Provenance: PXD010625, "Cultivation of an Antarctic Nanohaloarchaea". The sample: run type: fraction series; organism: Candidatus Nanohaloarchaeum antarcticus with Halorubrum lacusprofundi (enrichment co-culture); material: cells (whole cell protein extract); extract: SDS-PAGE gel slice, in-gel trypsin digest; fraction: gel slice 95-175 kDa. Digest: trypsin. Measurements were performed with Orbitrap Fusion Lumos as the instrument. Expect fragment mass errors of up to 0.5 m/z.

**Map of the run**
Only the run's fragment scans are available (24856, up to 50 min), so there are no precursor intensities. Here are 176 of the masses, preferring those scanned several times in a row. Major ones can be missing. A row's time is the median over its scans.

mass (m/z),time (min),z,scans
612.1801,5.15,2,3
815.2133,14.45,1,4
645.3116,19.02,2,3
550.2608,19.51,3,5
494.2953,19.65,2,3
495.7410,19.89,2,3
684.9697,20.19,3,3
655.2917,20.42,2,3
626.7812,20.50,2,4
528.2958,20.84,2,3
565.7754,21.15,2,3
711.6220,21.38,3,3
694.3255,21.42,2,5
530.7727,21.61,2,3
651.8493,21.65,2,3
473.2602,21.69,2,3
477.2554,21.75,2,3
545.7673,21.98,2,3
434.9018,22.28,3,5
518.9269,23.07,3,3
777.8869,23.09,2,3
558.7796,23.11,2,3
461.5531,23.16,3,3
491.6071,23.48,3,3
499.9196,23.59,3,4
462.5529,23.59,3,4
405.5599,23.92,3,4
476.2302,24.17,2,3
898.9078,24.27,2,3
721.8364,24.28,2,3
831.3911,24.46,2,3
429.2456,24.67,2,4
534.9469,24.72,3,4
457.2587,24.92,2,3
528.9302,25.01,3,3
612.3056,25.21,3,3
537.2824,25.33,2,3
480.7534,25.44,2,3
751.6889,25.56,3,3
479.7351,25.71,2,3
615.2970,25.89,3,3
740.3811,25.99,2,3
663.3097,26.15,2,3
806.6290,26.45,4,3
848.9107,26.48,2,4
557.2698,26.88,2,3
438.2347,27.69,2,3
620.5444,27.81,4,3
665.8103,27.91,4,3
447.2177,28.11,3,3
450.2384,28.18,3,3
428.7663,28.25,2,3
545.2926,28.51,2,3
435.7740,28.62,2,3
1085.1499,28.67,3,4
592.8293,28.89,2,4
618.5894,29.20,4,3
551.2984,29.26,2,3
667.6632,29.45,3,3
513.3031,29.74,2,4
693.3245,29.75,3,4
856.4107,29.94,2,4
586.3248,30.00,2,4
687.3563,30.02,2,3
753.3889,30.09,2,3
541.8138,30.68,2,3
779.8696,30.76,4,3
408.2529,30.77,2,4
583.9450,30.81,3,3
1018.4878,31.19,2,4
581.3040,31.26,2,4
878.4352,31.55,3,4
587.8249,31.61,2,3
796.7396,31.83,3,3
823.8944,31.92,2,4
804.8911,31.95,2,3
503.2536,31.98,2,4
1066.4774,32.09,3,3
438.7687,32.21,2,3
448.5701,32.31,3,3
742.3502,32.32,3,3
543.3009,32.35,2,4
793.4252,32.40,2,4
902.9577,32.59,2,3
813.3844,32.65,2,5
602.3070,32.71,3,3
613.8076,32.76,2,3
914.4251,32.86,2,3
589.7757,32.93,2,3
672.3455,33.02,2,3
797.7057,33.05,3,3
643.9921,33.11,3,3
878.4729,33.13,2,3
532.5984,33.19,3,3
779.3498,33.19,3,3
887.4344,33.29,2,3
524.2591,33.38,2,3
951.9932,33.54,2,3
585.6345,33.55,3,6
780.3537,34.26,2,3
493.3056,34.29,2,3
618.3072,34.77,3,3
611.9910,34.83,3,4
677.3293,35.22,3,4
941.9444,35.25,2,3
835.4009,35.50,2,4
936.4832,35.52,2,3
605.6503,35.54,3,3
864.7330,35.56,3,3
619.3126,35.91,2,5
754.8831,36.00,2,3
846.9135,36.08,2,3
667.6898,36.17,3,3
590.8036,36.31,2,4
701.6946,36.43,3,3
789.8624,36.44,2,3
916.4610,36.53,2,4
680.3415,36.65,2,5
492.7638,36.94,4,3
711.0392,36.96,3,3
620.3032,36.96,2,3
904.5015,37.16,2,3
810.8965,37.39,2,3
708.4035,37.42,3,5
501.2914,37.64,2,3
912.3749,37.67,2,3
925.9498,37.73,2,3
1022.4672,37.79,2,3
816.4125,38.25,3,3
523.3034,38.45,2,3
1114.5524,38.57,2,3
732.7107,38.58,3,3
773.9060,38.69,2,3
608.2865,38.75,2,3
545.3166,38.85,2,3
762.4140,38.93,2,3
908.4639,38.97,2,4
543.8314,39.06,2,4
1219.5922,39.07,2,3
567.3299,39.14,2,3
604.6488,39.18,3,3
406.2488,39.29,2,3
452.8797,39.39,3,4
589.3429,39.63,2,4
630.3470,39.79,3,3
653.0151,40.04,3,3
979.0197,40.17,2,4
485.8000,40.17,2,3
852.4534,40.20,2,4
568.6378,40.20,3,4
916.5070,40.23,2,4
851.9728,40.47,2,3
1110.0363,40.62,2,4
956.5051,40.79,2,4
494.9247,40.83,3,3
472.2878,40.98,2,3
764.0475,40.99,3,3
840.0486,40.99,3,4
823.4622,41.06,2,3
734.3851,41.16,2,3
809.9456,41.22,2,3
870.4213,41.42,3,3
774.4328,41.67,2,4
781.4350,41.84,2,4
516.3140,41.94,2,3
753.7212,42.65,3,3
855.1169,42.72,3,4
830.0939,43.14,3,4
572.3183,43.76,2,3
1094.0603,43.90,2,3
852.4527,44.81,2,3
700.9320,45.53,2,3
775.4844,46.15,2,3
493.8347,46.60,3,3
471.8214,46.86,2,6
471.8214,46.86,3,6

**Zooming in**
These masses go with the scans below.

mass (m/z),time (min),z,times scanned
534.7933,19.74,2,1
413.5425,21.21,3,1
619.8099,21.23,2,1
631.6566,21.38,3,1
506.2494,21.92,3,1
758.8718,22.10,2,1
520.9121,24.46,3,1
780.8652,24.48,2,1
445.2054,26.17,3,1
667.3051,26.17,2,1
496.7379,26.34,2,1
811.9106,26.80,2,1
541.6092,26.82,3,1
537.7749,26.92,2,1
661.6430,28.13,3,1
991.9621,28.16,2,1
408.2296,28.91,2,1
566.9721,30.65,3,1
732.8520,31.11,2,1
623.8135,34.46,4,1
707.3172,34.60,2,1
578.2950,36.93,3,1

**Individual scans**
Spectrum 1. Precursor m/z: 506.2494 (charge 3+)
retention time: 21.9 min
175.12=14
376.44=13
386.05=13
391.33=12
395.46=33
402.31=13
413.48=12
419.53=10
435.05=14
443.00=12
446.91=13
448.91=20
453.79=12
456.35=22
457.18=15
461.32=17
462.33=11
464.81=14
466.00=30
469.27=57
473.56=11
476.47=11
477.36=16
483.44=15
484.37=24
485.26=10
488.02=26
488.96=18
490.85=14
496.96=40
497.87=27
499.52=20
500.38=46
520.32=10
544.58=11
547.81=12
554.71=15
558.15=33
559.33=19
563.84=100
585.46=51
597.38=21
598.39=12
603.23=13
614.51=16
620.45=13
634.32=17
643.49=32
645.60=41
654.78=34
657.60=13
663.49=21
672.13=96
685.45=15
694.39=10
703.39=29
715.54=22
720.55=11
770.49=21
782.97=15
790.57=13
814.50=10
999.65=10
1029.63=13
Assignment: SSGGNDGGDGKPLTVR
Match probability: 0.99
Explained peaks:
585.46 y5
770.49 y7
999.65 y10
558.15 y11^2+
643.49 y13^2+
715.54 y15^2+
175.12 y1 or b2
386.05 b5-17 or y7^2+
672.13 y14^2+ or b15^2+

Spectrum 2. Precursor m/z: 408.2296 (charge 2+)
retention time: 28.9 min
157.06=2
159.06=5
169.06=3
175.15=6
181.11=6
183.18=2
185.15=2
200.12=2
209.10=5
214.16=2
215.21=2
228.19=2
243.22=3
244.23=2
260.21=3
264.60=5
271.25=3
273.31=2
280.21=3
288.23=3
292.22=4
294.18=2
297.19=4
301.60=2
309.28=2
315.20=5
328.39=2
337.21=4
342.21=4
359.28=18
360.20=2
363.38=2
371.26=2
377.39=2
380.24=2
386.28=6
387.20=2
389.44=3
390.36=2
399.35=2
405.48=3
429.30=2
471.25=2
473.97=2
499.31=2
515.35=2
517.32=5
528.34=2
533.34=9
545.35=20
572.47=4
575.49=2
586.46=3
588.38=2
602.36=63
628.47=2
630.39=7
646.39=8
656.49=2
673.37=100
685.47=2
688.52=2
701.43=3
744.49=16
Assignment: AAAGWALR
Match probability: 0.99
Explained peaks:
175.15 y1
288.23 y2
359.28 y3
545.35 y4
602.36 y5
673.37 y6
744.49 y7
214.16 b3
342.21 y3-17
243.22 a4
159.06 imm. W
360.20 y3 isotope

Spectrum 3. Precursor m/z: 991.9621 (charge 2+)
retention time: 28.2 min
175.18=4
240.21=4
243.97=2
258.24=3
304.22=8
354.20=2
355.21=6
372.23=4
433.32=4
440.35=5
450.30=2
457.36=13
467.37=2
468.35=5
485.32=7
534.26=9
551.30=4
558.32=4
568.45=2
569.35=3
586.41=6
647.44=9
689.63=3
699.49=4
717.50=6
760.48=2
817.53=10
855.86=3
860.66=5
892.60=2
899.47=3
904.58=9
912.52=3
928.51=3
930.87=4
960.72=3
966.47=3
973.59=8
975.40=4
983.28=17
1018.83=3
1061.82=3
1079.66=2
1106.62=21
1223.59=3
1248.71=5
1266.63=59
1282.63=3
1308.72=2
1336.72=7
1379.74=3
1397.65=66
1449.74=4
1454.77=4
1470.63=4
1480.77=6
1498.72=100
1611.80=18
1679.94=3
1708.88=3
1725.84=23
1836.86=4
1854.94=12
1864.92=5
Assignment: KENITMC[+57.0215]DSSGIITEER
Match probability: 0.99
Explained peaks:
175.18 y1
304.22 y2
433.32 y3
534.26 y4
647.44 y5
760.48 y6
817.53 y7
904.58 y8
1106.62 y10
1266.63 y11
1397.65 y12
1498.72 y13
1611.80 y14
1725.84 y15
1854.94 y16
258.24 b2
372.23 b3
485.32 b4
586.41 b5
717.50 b6
1079.66 b9
1223.59 b11
1336.72 b12
1449.74 b13
1679.94 b15
973.59 y9-18
1248.71 y11-18
1379.74 y12-18
1480.77 y13-18
1708.88 y15-17
1836.86 y16-18
240.21 b2-18
354.20 b3-18
355.21 b3-17
467.37 b4-18
468.35 b4-17
568.45 b5-18
569.35 b5-17
975.40 b8-17
457.36 a4
558.32 a5
1308.72 a12
983.28 precursor-18^2+

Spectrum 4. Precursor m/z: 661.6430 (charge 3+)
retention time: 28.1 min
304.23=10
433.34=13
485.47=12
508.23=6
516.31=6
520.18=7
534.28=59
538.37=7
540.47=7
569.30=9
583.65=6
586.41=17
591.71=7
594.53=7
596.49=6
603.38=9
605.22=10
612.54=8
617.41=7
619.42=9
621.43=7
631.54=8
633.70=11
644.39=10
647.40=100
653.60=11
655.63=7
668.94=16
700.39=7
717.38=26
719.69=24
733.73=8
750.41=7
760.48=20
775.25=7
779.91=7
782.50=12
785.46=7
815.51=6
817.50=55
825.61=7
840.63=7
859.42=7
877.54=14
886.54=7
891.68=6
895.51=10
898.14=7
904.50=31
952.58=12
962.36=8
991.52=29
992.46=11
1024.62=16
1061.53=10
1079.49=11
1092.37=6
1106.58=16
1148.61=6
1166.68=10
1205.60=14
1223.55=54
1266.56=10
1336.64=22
The same neutral mass as scan 3, at another charge and at about the same time. The peaks in common include that scan's y3, y4, y5, y6, y7, y8, y10 and y11.
Assignment: KENITMC[+57.0215]DSSGIITEER
Match probability: 0.99
Explained peaks:
304.23 y2
433.34 y3
534.28 y4
647.40 y5
760.48 y6
817.50 y7
904.50 y8
991.52 y9
1106.58 y10
1266.56 y11
633.70 y11^2+
485.47 b4
586.41 b5
717.38 b6
877.54 b7
1079.49 b9
540.47 b9^2+
1166.68 b10
1223.55 b11
612.54 b11^2+
1336.64 b12
668.94 b12^2+
840.63 b15^2+
516.31 y4-18
886.54 y8-18
569.30 b5-17
700.39 b6-17
859.42 b7-18
1061.53 b9-18
1148.61 b10-18
603.38 b11-18^2+

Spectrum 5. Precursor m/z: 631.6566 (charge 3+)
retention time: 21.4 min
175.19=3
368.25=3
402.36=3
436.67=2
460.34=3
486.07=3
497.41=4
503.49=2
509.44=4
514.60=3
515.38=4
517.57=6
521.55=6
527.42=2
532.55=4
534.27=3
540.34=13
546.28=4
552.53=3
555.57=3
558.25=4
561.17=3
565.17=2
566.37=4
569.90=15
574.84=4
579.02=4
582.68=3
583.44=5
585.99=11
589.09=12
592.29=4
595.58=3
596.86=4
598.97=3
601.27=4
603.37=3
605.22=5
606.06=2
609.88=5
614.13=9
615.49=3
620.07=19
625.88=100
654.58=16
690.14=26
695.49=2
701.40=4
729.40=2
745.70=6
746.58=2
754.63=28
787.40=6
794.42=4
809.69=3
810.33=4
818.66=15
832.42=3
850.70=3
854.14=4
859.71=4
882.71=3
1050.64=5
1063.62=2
Assignment: EGAQEAHEAIRPSDVKR
Match probability: 0.99
Explained peaks:
175.19 y1
402.36 y3
701.40 y6
521.55 y9^2+
585.99 y10^2+
654.58 y11^2+
690.14 y12^2+
754.63 y13^2+
818.66 y14^2+
854.14 y15^2+
569.90 y15^3+
882.71 y16^2+
589.09 y16^3+
596.86 b11^2+
540.34 y14-18^3+ or y14-17^3+
625.88 precursor-18^3+

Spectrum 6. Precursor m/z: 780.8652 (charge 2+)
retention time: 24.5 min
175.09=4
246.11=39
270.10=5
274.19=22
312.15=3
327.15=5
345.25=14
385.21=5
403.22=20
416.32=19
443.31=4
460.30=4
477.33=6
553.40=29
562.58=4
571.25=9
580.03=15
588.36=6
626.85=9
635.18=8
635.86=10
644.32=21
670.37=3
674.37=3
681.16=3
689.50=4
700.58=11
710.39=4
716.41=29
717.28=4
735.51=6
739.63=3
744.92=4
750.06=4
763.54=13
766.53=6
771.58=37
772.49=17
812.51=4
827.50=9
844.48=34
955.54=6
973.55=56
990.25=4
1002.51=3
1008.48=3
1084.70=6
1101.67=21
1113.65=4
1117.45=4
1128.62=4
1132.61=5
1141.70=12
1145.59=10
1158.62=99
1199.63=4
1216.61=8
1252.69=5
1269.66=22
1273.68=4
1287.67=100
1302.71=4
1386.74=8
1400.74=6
Assignment: C[+57.0215]LEGQEQYHAGLR
Match probability: 0.99
Explained peaks:
175.09 y1
345.25 y3
416.32 y4
553.40 y5
716.41 y6
844.48 y7
973.55 y8
1101.67 y9
1158.62 y10
580.03 y10^2+
1287.67 y11
644.32 y11^2+
1400.74 y12
274.19 b2
403.22 b3
460.30 b4
588.36 b5
1008.48 b8
1145.59 b9
1216.61 b10
1273.68 b11
1386.74 b12
827.50 y7-17
955.54 y8-18
1269.66 y11-18
385.21 b3-18
571.25 b5-17
1128.62 b9-17
1199.63 b10-17
246.11 a2
1117.45 a9
771.58 precursor-18^2+

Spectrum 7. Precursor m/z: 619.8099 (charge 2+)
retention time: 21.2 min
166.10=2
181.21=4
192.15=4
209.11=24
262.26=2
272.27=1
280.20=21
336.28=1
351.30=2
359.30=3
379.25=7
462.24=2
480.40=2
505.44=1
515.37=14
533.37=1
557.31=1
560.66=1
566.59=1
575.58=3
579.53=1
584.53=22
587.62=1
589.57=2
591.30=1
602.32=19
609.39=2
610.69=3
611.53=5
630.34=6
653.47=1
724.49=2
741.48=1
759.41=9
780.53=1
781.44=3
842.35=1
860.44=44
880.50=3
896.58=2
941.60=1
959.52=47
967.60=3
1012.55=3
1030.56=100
Assignment: AHAVTEDGVSPR
Match probability: 0.99
Explained peaks:
272.27 y2
359.30 y3
515.37 y5
630.34 y6
759.41 y7
860.44 y8
959.52 y9
1030.56 y10
584.53 y11^2+
209.11 b2
280.20 b3
379.25 b4
609.39 b6
724.49 b7
781.44 b8
880.50 b9
967.60 b10
1012.55 y10-18
192.15 b2-17
591.30 b6-18
181.21 a2
351.30 a4

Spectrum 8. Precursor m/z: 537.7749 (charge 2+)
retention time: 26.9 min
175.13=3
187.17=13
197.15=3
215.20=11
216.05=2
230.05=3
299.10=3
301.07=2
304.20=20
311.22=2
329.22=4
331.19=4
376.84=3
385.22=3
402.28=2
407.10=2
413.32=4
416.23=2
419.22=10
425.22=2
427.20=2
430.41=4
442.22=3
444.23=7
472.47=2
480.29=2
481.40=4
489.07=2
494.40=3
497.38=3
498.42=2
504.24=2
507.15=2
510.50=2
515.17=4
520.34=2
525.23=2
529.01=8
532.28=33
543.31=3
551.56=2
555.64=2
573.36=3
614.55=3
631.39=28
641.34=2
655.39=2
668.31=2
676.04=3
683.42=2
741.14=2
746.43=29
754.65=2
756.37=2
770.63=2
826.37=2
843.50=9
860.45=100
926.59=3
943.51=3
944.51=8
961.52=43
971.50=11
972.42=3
Assignment: LTNDVLDER
Match probability: 0.99
Explained peaks:
175.13 y1
304.20 y2
419.22 y3
532.28 y4
631.39 y5
746.43 y6
860.45 y7
961.52 y8
481.40 y8^2+
215.20 b2
329.22 b3
444.23 b4
543.31 b5
402.28 y3-17
843.50 y7-17
943.51 y8-18
944.51 y8-17
197.15 b2-18
311.22 b3-18
427.20 b4-17
525.23 b5-18
187.17 a2

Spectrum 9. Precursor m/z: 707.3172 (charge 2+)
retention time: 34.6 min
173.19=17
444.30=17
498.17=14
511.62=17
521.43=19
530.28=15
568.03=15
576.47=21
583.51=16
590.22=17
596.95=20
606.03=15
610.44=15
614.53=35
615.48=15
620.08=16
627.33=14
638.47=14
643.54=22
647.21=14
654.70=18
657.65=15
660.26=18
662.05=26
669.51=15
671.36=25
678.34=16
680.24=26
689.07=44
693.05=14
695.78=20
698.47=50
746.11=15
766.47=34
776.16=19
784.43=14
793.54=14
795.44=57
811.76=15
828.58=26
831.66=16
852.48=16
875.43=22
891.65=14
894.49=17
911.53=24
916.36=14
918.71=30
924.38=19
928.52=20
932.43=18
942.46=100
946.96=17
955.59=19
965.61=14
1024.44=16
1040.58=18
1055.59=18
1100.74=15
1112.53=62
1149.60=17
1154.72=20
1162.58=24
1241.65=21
Assignment: ATEGLFDEFGGDR
Match probability: 0.99
Explained peaks:
680.24 y6
795.44 y7
942.46 y8
1055.59 y9
1112.53 y10
1241.65 y11
173.19 b2
444.30 a5
698.47 precursor-18^2+

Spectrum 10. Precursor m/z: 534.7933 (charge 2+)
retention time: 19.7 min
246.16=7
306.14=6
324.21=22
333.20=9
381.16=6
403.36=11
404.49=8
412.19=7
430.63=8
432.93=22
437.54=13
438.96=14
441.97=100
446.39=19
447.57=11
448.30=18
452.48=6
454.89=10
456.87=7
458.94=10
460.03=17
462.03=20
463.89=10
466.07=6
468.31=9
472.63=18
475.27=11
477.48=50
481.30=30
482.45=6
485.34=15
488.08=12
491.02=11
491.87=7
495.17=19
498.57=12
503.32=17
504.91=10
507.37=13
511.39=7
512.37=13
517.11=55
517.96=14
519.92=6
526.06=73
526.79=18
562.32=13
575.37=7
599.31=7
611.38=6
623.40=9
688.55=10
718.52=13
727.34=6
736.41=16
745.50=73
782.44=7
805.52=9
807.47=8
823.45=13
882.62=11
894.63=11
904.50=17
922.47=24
Assignment: DAHGNKLSVK
Match probability: 0.99
Explained peaks:
246.16 y2
333.20 y3
446.39 y4
688.55 y6
745.50 y7
882.62 y8
441.97 y8^2+
477.48 y9^2+
324.21 b3
381.16 b4
495.17 b5
623.40 b6
736.41 b7
823.45 b8
922.47 b9
306.14 b3-18
805.52 b8-18
904.50 b9-18
526.06 precursor-18^2+

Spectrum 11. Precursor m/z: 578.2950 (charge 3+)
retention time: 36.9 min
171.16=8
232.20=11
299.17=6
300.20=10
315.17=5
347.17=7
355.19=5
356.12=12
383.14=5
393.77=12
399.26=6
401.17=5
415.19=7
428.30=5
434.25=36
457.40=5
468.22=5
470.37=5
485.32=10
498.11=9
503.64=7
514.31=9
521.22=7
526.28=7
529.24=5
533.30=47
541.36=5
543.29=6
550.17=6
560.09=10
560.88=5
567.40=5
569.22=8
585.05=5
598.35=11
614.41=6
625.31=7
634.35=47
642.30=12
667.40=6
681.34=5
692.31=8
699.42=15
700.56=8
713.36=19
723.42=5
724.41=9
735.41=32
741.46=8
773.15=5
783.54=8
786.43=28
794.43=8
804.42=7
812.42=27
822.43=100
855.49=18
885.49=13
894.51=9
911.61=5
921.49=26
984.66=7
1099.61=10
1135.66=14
Assignment: GIQDAIDVVSTTVSDGR
Match probability: 0.99
Explained peaks:
232.20 y2
347.17 y3
434.25 y4
533.30 y5
634.35 y6
735.41 y7
822.43 y8
921.49 y9
1135.66 y11
171.16 b2
299.17 b3
485.32 b5
598.35 b6
713.36 b7
812.42 b8
911.61 b9
1099.61 b11
804.42 y8-18
468.22 b5-17
794.43 b8-18
894.51 b9-17
541.36 b11-18^2+

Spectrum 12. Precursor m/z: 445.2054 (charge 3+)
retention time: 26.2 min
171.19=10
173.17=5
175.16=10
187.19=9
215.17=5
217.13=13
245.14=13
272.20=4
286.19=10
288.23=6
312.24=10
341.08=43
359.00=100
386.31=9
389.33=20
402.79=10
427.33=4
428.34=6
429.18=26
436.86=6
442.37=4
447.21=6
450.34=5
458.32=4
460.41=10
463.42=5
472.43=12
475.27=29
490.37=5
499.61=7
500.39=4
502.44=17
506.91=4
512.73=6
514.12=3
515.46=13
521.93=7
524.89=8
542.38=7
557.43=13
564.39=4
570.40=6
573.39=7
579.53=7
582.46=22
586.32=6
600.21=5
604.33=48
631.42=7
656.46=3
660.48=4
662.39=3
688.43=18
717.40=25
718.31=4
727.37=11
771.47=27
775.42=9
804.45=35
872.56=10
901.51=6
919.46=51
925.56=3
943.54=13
Assignment: GLDEDSLEYHR
Match probability: 0.99
Explained peaks:
175.16 y1
312.24 y2
475.27 y3
604.33 y4
717.40 y5
359.00 y5^2+
804.45 y6
402.79 y6^2+
919.46 y7
460.41 y7^2+
524.89 y8^2+
582.46 y9^2+
171.19 b2
286.19 b3
458.32 y3-17
586.32 y4-18
901.51 y7-18
718.31 y5 isotope

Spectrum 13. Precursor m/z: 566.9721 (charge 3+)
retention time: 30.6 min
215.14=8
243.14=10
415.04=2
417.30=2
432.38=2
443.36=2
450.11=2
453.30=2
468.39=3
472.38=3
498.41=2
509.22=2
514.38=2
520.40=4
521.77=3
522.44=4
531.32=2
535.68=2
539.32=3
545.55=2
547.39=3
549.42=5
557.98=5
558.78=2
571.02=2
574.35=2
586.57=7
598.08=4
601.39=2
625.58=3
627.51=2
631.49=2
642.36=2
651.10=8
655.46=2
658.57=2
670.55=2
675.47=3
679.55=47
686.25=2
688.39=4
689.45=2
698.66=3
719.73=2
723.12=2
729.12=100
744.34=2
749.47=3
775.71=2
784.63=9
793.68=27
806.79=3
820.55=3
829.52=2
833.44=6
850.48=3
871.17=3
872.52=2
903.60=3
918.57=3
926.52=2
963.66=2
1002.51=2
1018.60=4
Assignment: LEVGEEVGREELLAR
Match probability: 0.98
Explained peaks:
601.39 y5
521.77 y9^2+
586.57 y10^2+
679.55 y12^2+
729.12 y13^2+
793.68 y14^2+
243.14 b2
784.63 y14-18^2+
215.14 a2

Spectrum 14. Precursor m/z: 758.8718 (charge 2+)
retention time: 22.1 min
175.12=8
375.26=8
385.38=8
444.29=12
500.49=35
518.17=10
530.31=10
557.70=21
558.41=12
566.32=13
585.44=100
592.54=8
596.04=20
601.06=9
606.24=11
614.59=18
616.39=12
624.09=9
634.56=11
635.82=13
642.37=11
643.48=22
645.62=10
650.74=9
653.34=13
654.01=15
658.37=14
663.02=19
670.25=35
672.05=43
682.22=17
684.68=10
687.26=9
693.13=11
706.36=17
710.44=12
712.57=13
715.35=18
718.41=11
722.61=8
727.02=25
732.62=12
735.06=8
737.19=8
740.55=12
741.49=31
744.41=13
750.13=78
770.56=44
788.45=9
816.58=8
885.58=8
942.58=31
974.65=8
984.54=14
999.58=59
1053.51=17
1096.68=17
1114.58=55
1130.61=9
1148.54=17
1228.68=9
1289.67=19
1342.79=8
The same neutral mass as scan 1, in a different charge state and at about the same time. The peaks in common include that scan's y5, y7, y10, y13^2+ and y15^2+.
Assignment: SSGGNDGGDGKPLTVR
Match probability: 0.99
Explained peaks:
375.26 y3
585.44 y5
770.56 y7
885.58 y8
942.58 y9
999.58 y10
500.49 y10^2+
1114.58 y11
1228.68 y12
643.48 y13^2+
715.35 y15^2+
518.17 b6
175.12 b2 or y1
672.05 y14^2+ or b15^2+
750.13 precursor-18^2+

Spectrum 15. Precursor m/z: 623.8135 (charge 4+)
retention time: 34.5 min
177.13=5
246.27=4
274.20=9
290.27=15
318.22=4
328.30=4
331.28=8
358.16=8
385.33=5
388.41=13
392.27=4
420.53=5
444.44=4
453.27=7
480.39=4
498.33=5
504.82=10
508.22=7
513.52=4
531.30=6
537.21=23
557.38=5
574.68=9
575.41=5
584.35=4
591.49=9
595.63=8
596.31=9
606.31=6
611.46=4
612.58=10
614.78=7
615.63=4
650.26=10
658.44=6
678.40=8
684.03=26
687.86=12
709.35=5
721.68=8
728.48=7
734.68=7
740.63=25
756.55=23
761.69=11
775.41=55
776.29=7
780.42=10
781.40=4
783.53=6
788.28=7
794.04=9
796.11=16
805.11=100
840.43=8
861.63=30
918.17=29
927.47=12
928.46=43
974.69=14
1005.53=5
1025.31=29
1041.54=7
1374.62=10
Assignment: LC[+57.0215]GLTLLLPHGYEGQGPEHSSAR
Match probability: 0.99
Explained peaks:
557.38 y5
783.53 y7
392.27 y7^2+
840.43 y8
513.52 y10^2+
1374.62 y13
687.86 y13^2+
756.55 y14^2+
504.82 y14^3+
805.11 y15^2+
537.21 y15^3+
861.63 y16^2+
574.68 y16^3+
918.17 y17^2+
612.58 y17^3+
974.69 y18^2+
684.03 y19^3+
740.63 y21^3+
794.04 y22^3+
274.20 b2
331.28 b3
658.44 b6
796.11 y15-18^2+
650.26 y18^3+ or y12-18^2+
1025.31 y19^2+ or y10

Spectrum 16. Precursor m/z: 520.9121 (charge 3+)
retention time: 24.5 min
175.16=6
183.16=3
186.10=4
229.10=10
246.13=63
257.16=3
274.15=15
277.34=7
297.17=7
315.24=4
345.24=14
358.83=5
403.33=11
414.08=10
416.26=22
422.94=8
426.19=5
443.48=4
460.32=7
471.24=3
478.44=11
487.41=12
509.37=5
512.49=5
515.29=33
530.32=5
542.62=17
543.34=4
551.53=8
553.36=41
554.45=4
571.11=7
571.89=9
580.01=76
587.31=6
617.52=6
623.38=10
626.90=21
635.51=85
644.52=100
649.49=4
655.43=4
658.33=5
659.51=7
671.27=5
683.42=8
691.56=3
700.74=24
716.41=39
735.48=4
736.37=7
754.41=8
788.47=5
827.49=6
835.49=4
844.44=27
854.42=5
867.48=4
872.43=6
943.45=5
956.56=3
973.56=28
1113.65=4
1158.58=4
Same neutral mass as scan 6, in a different charge state and at about the same time. Shared peaks include scan 6's y4, y5, y6, y7, y8, y10, y10^2+ and y11^2+.
Assignment: C[+57.0215]LEGQEQYHAGLR
Match probability: 0.99
Explained peaks:
175.16 y1
345.24 y3
416.26 y4
553.36 y5
277.34 y5^2+
716.41 y6
358.83 y6^2+
844.44 y7
422.94 y7^2+
973.56 y8
487.41 y8^2+
551.53 y9^2+
1158.58 y10
580.01 y10^2+
644.52 y11^2+
700.74 y12^2+
274.15 b2
403.33 b3
460.32 b4
478.44 y8-18^2+
635.51 y11-18^2+
246.13 a2
515.29 precursor-18^3+
554.45 y5 isotope

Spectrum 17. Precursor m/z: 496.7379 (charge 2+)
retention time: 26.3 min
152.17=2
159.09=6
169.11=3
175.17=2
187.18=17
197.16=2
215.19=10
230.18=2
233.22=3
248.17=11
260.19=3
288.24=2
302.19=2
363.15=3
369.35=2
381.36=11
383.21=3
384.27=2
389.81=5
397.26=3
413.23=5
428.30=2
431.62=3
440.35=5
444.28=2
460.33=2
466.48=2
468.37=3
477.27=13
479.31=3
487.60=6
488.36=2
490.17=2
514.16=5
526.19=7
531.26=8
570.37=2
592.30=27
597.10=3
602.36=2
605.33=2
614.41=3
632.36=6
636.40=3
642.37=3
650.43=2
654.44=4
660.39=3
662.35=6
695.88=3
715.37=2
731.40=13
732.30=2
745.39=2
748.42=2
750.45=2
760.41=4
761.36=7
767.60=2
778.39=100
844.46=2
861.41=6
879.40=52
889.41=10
Assignment: LTWDNDTK
Match probability: 0.95
Explained peaks:
248.17 y2
363.15 y3
477.27 y4
592.30 y5
778.39 y6
879.40 y7
215.19 b2
745.39 b6
460.33 y4-17
760.41 y6-18
761.36 y6-17
861.41 y7-18
197.16 b2-18
383.21 b3-18
187.18 a2
159.09 imm. W

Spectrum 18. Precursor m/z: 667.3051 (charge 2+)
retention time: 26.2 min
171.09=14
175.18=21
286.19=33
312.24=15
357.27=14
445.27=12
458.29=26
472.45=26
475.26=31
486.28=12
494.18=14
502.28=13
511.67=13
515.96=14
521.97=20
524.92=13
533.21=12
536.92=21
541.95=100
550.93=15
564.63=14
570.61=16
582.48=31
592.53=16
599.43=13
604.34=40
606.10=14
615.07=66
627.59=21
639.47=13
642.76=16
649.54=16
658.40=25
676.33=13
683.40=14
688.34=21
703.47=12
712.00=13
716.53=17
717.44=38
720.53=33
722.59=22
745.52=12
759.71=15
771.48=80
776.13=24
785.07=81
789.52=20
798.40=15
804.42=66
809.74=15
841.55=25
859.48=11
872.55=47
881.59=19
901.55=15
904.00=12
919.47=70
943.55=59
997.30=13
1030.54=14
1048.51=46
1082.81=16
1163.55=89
The same neutral mass as scan 12, at another charge and at about the same time. Shared peaks include that scan's y2, y3, y4, y5, y6, y7, y8^2+ and y9^2+.
Assignment: GLDEDSLEYHR
Match probability: 0.99
Explained peaks:
175.18 y1
312.24 y2
475.26 y3
604.34 y4
717.44 y5
804.42 y6
919.47 y7
1048.51 y8
524.92 y8^2+
1163.55 y9
582.48 y9^2+
171.09 b2
286.19 b3
859.48 b8
458.29 y3-17
1030.54 y8-18
502.28 a5
658.40 precursor-18^2+

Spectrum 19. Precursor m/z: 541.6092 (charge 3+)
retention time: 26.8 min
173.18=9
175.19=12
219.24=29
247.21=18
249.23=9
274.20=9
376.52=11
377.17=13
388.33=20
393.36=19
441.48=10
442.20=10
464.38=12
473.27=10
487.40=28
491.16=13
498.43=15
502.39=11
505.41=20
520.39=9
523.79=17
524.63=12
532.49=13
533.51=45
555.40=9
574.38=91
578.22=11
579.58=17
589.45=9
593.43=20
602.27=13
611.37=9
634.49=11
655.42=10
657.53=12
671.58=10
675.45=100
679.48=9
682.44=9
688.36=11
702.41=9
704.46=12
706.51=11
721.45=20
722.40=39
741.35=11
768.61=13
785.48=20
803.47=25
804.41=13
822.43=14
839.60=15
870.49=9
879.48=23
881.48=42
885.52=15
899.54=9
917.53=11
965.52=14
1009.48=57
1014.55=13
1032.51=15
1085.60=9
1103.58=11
Assignment: VFTTAADNQTSVNVR
Match probability: 0.99
Explained peaks:
175.19 y1
274.20 y2
388.33 y3
487.40 y4
574.38 y5
675.45 y6
803.47 y7
917.53 y8
1103.58 y10
247.21 b2
520.39 b5
219.24 a2
1032.51 y9 or b10-17
804.41 y7 isotope

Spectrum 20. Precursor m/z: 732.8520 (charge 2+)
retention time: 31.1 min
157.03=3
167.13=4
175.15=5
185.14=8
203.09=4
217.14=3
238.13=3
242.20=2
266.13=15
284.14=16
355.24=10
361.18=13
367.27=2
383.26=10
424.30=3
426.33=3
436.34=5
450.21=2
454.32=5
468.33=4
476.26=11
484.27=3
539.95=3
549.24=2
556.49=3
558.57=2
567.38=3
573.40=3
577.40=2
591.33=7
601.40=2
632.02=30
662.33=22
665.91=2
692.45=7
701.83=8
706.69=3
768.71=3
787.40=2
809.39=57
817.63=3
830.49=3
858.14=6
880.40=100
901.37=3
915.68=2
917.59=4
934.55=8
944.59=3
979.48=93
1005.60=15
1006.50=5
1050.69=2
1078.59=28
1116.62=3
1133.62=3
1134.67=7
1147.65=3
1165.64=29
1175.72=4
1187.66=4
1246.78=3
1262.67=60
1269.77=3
Assignment: TTPSVVAFADDGER
Match probability: 0.99
Explained peaks:
361.18 y3
476.26 y4
591.33 y5
662.33 y6
809.39 y7
880.40 y8
979.48 y9
1078.59 y10
539.95 y10^2+
1165.64 y11
1262.67 y12
632.02 y12^2+
203.09 b2
1147.65 y11-18
185.14 b2-18
468.33 b5-18
567.38 b6-18
1133.62 a12

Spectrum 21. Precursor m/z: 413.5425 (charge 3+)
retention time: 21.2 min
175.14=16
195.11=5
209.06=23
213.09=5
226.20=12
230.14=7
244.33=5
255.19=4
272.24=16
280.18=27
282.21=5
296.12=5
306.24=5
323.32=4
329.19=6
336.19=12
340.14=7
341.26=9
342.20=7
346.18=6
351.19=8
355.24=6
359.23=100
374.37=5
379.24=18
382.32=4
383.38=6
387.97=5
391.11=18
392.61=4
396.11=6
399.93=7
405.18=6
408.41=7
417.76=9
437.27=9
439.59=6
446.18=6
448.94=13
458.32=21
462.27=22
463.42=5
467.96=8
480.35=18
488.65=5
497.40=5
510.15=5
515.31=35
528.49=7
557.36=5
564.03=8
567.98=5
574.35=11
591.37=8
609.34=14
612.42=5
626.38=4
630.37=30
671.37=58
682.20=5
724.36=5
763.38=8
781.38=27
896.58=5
Same neutral mass as scan 7, in a different charge state and at about the same time. Recurring here: that scan's b4, b6, b7, b8, y2, y3, y5 and y6.
Assignment: AHAVTEDGVSPR
Match probability: 0.99
Explained peaks:
175.14 y1
272.24 y2
359.23 y3
458.32 y4
515.31 y5
630.37 y6
209.06 b2
280.18 b3
379.24 b4
609.34 b6
724.36 b7
781.38 b8
391.11 b8^2+
255.19 y2-17
341.26 y3-18
462.27 b5-18
591.37 b6-18
763.38 b8-18
480.35 b5 or y9^2+
463.42 b5-18 isotope

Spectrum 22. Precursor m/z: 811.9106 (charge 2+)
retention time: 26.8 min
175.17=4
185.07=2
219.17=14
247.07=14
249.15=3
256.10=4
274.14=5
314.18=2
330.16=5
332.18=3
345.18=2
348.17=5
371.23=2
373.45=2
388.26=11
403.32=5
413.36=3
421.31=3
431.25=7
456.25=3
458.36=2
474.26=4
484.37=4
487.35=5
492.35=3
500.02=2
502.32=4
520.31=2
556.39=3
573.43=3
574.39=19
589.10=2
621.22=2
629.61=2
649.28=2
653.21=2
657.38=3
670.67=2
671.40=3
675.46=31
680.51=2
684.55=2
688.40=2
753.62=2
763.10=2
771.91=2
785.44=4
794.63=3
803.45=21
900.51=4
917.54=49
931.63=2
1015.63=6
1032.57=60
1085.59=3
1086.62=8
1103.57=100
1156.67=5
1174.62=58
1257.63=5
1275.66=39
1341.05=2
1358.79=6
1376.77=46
The same neutral mass as scan 19, in a different charge state and at about the same time. Recurring here: scan 19's y2, y3, y4, y5, y6, y7, y8 and y10.
Assignment: VFTTAADNQTSVNVR
Match probability: 0.99
Explained peaks:
175.17 y1
274.14 y2
388.26 y3
487.35 y4
574.39 y5
675.46 y6
803.45 y7
917.54 y8
1032.57 y9
1103.57 y10
1174.62 y11
1275.66 y12
1376.77 y13
247.07 b2
348.17 b3
520.31 b5
371.23 y3-17
556.39 y5-18
657.38 y6-18
785.44 y7-18
900.51 y8-17
1085.59 y10-18
1086.62 y10-17
1156.67 y11-18
1257.63 y12-18
1358.79 y13-18
330.16 b3-18
431.25 b4-18
502.32 b5-18
573.43 b6-18
688.40 b7-18
219.17 a2
421.31 a4
492.35 a5

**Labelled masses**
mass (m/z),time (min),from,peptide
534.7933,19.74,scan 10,DAHGNKLSVK
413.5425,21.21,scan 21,AHAVTEDGVSPR
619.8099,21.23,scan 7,AHAVTEDGVSPR
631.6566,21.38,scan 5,EGAQEAHEAIRPSDVKR
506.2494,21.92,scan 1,SSGGNDGGDGKPLTVR
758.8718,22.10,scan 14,SSGGNDGGDGKPLTVR
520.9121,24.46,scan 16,C[+57.0215]LEGQEQYHAGLR
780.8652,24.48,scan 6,C[+57.0215]LEGQEQYHAGLR
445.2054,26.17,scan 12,GLDEDSLEYHR
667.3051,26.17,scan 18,GLDEDSLEYHR
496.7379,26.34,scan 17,LTWDNDTK
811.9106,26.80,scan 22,VFTTAADNQTSVNVR
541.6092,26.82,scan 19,VFTTAADNQTSVNVR
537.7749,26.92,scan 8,LTNDVLDER
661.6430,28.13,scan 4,KENITMC[+57.0215]DSSGIITEER
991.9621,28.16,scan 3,KENITMC[+57.0215]DSSGIITEER
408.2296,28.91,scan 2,AAAGWALR
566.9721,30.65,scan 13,LEVGEEVGREELLAR
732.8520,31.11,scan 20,TTPSVVAFADDGER
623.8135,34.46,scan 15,LC[+57.0215]GLTLLLPHGYEGQGPEHSSAR
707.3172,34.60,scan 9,ATEGLFDEFGGDR
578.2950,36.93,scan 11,GIQDAIDVVSTTVSDGR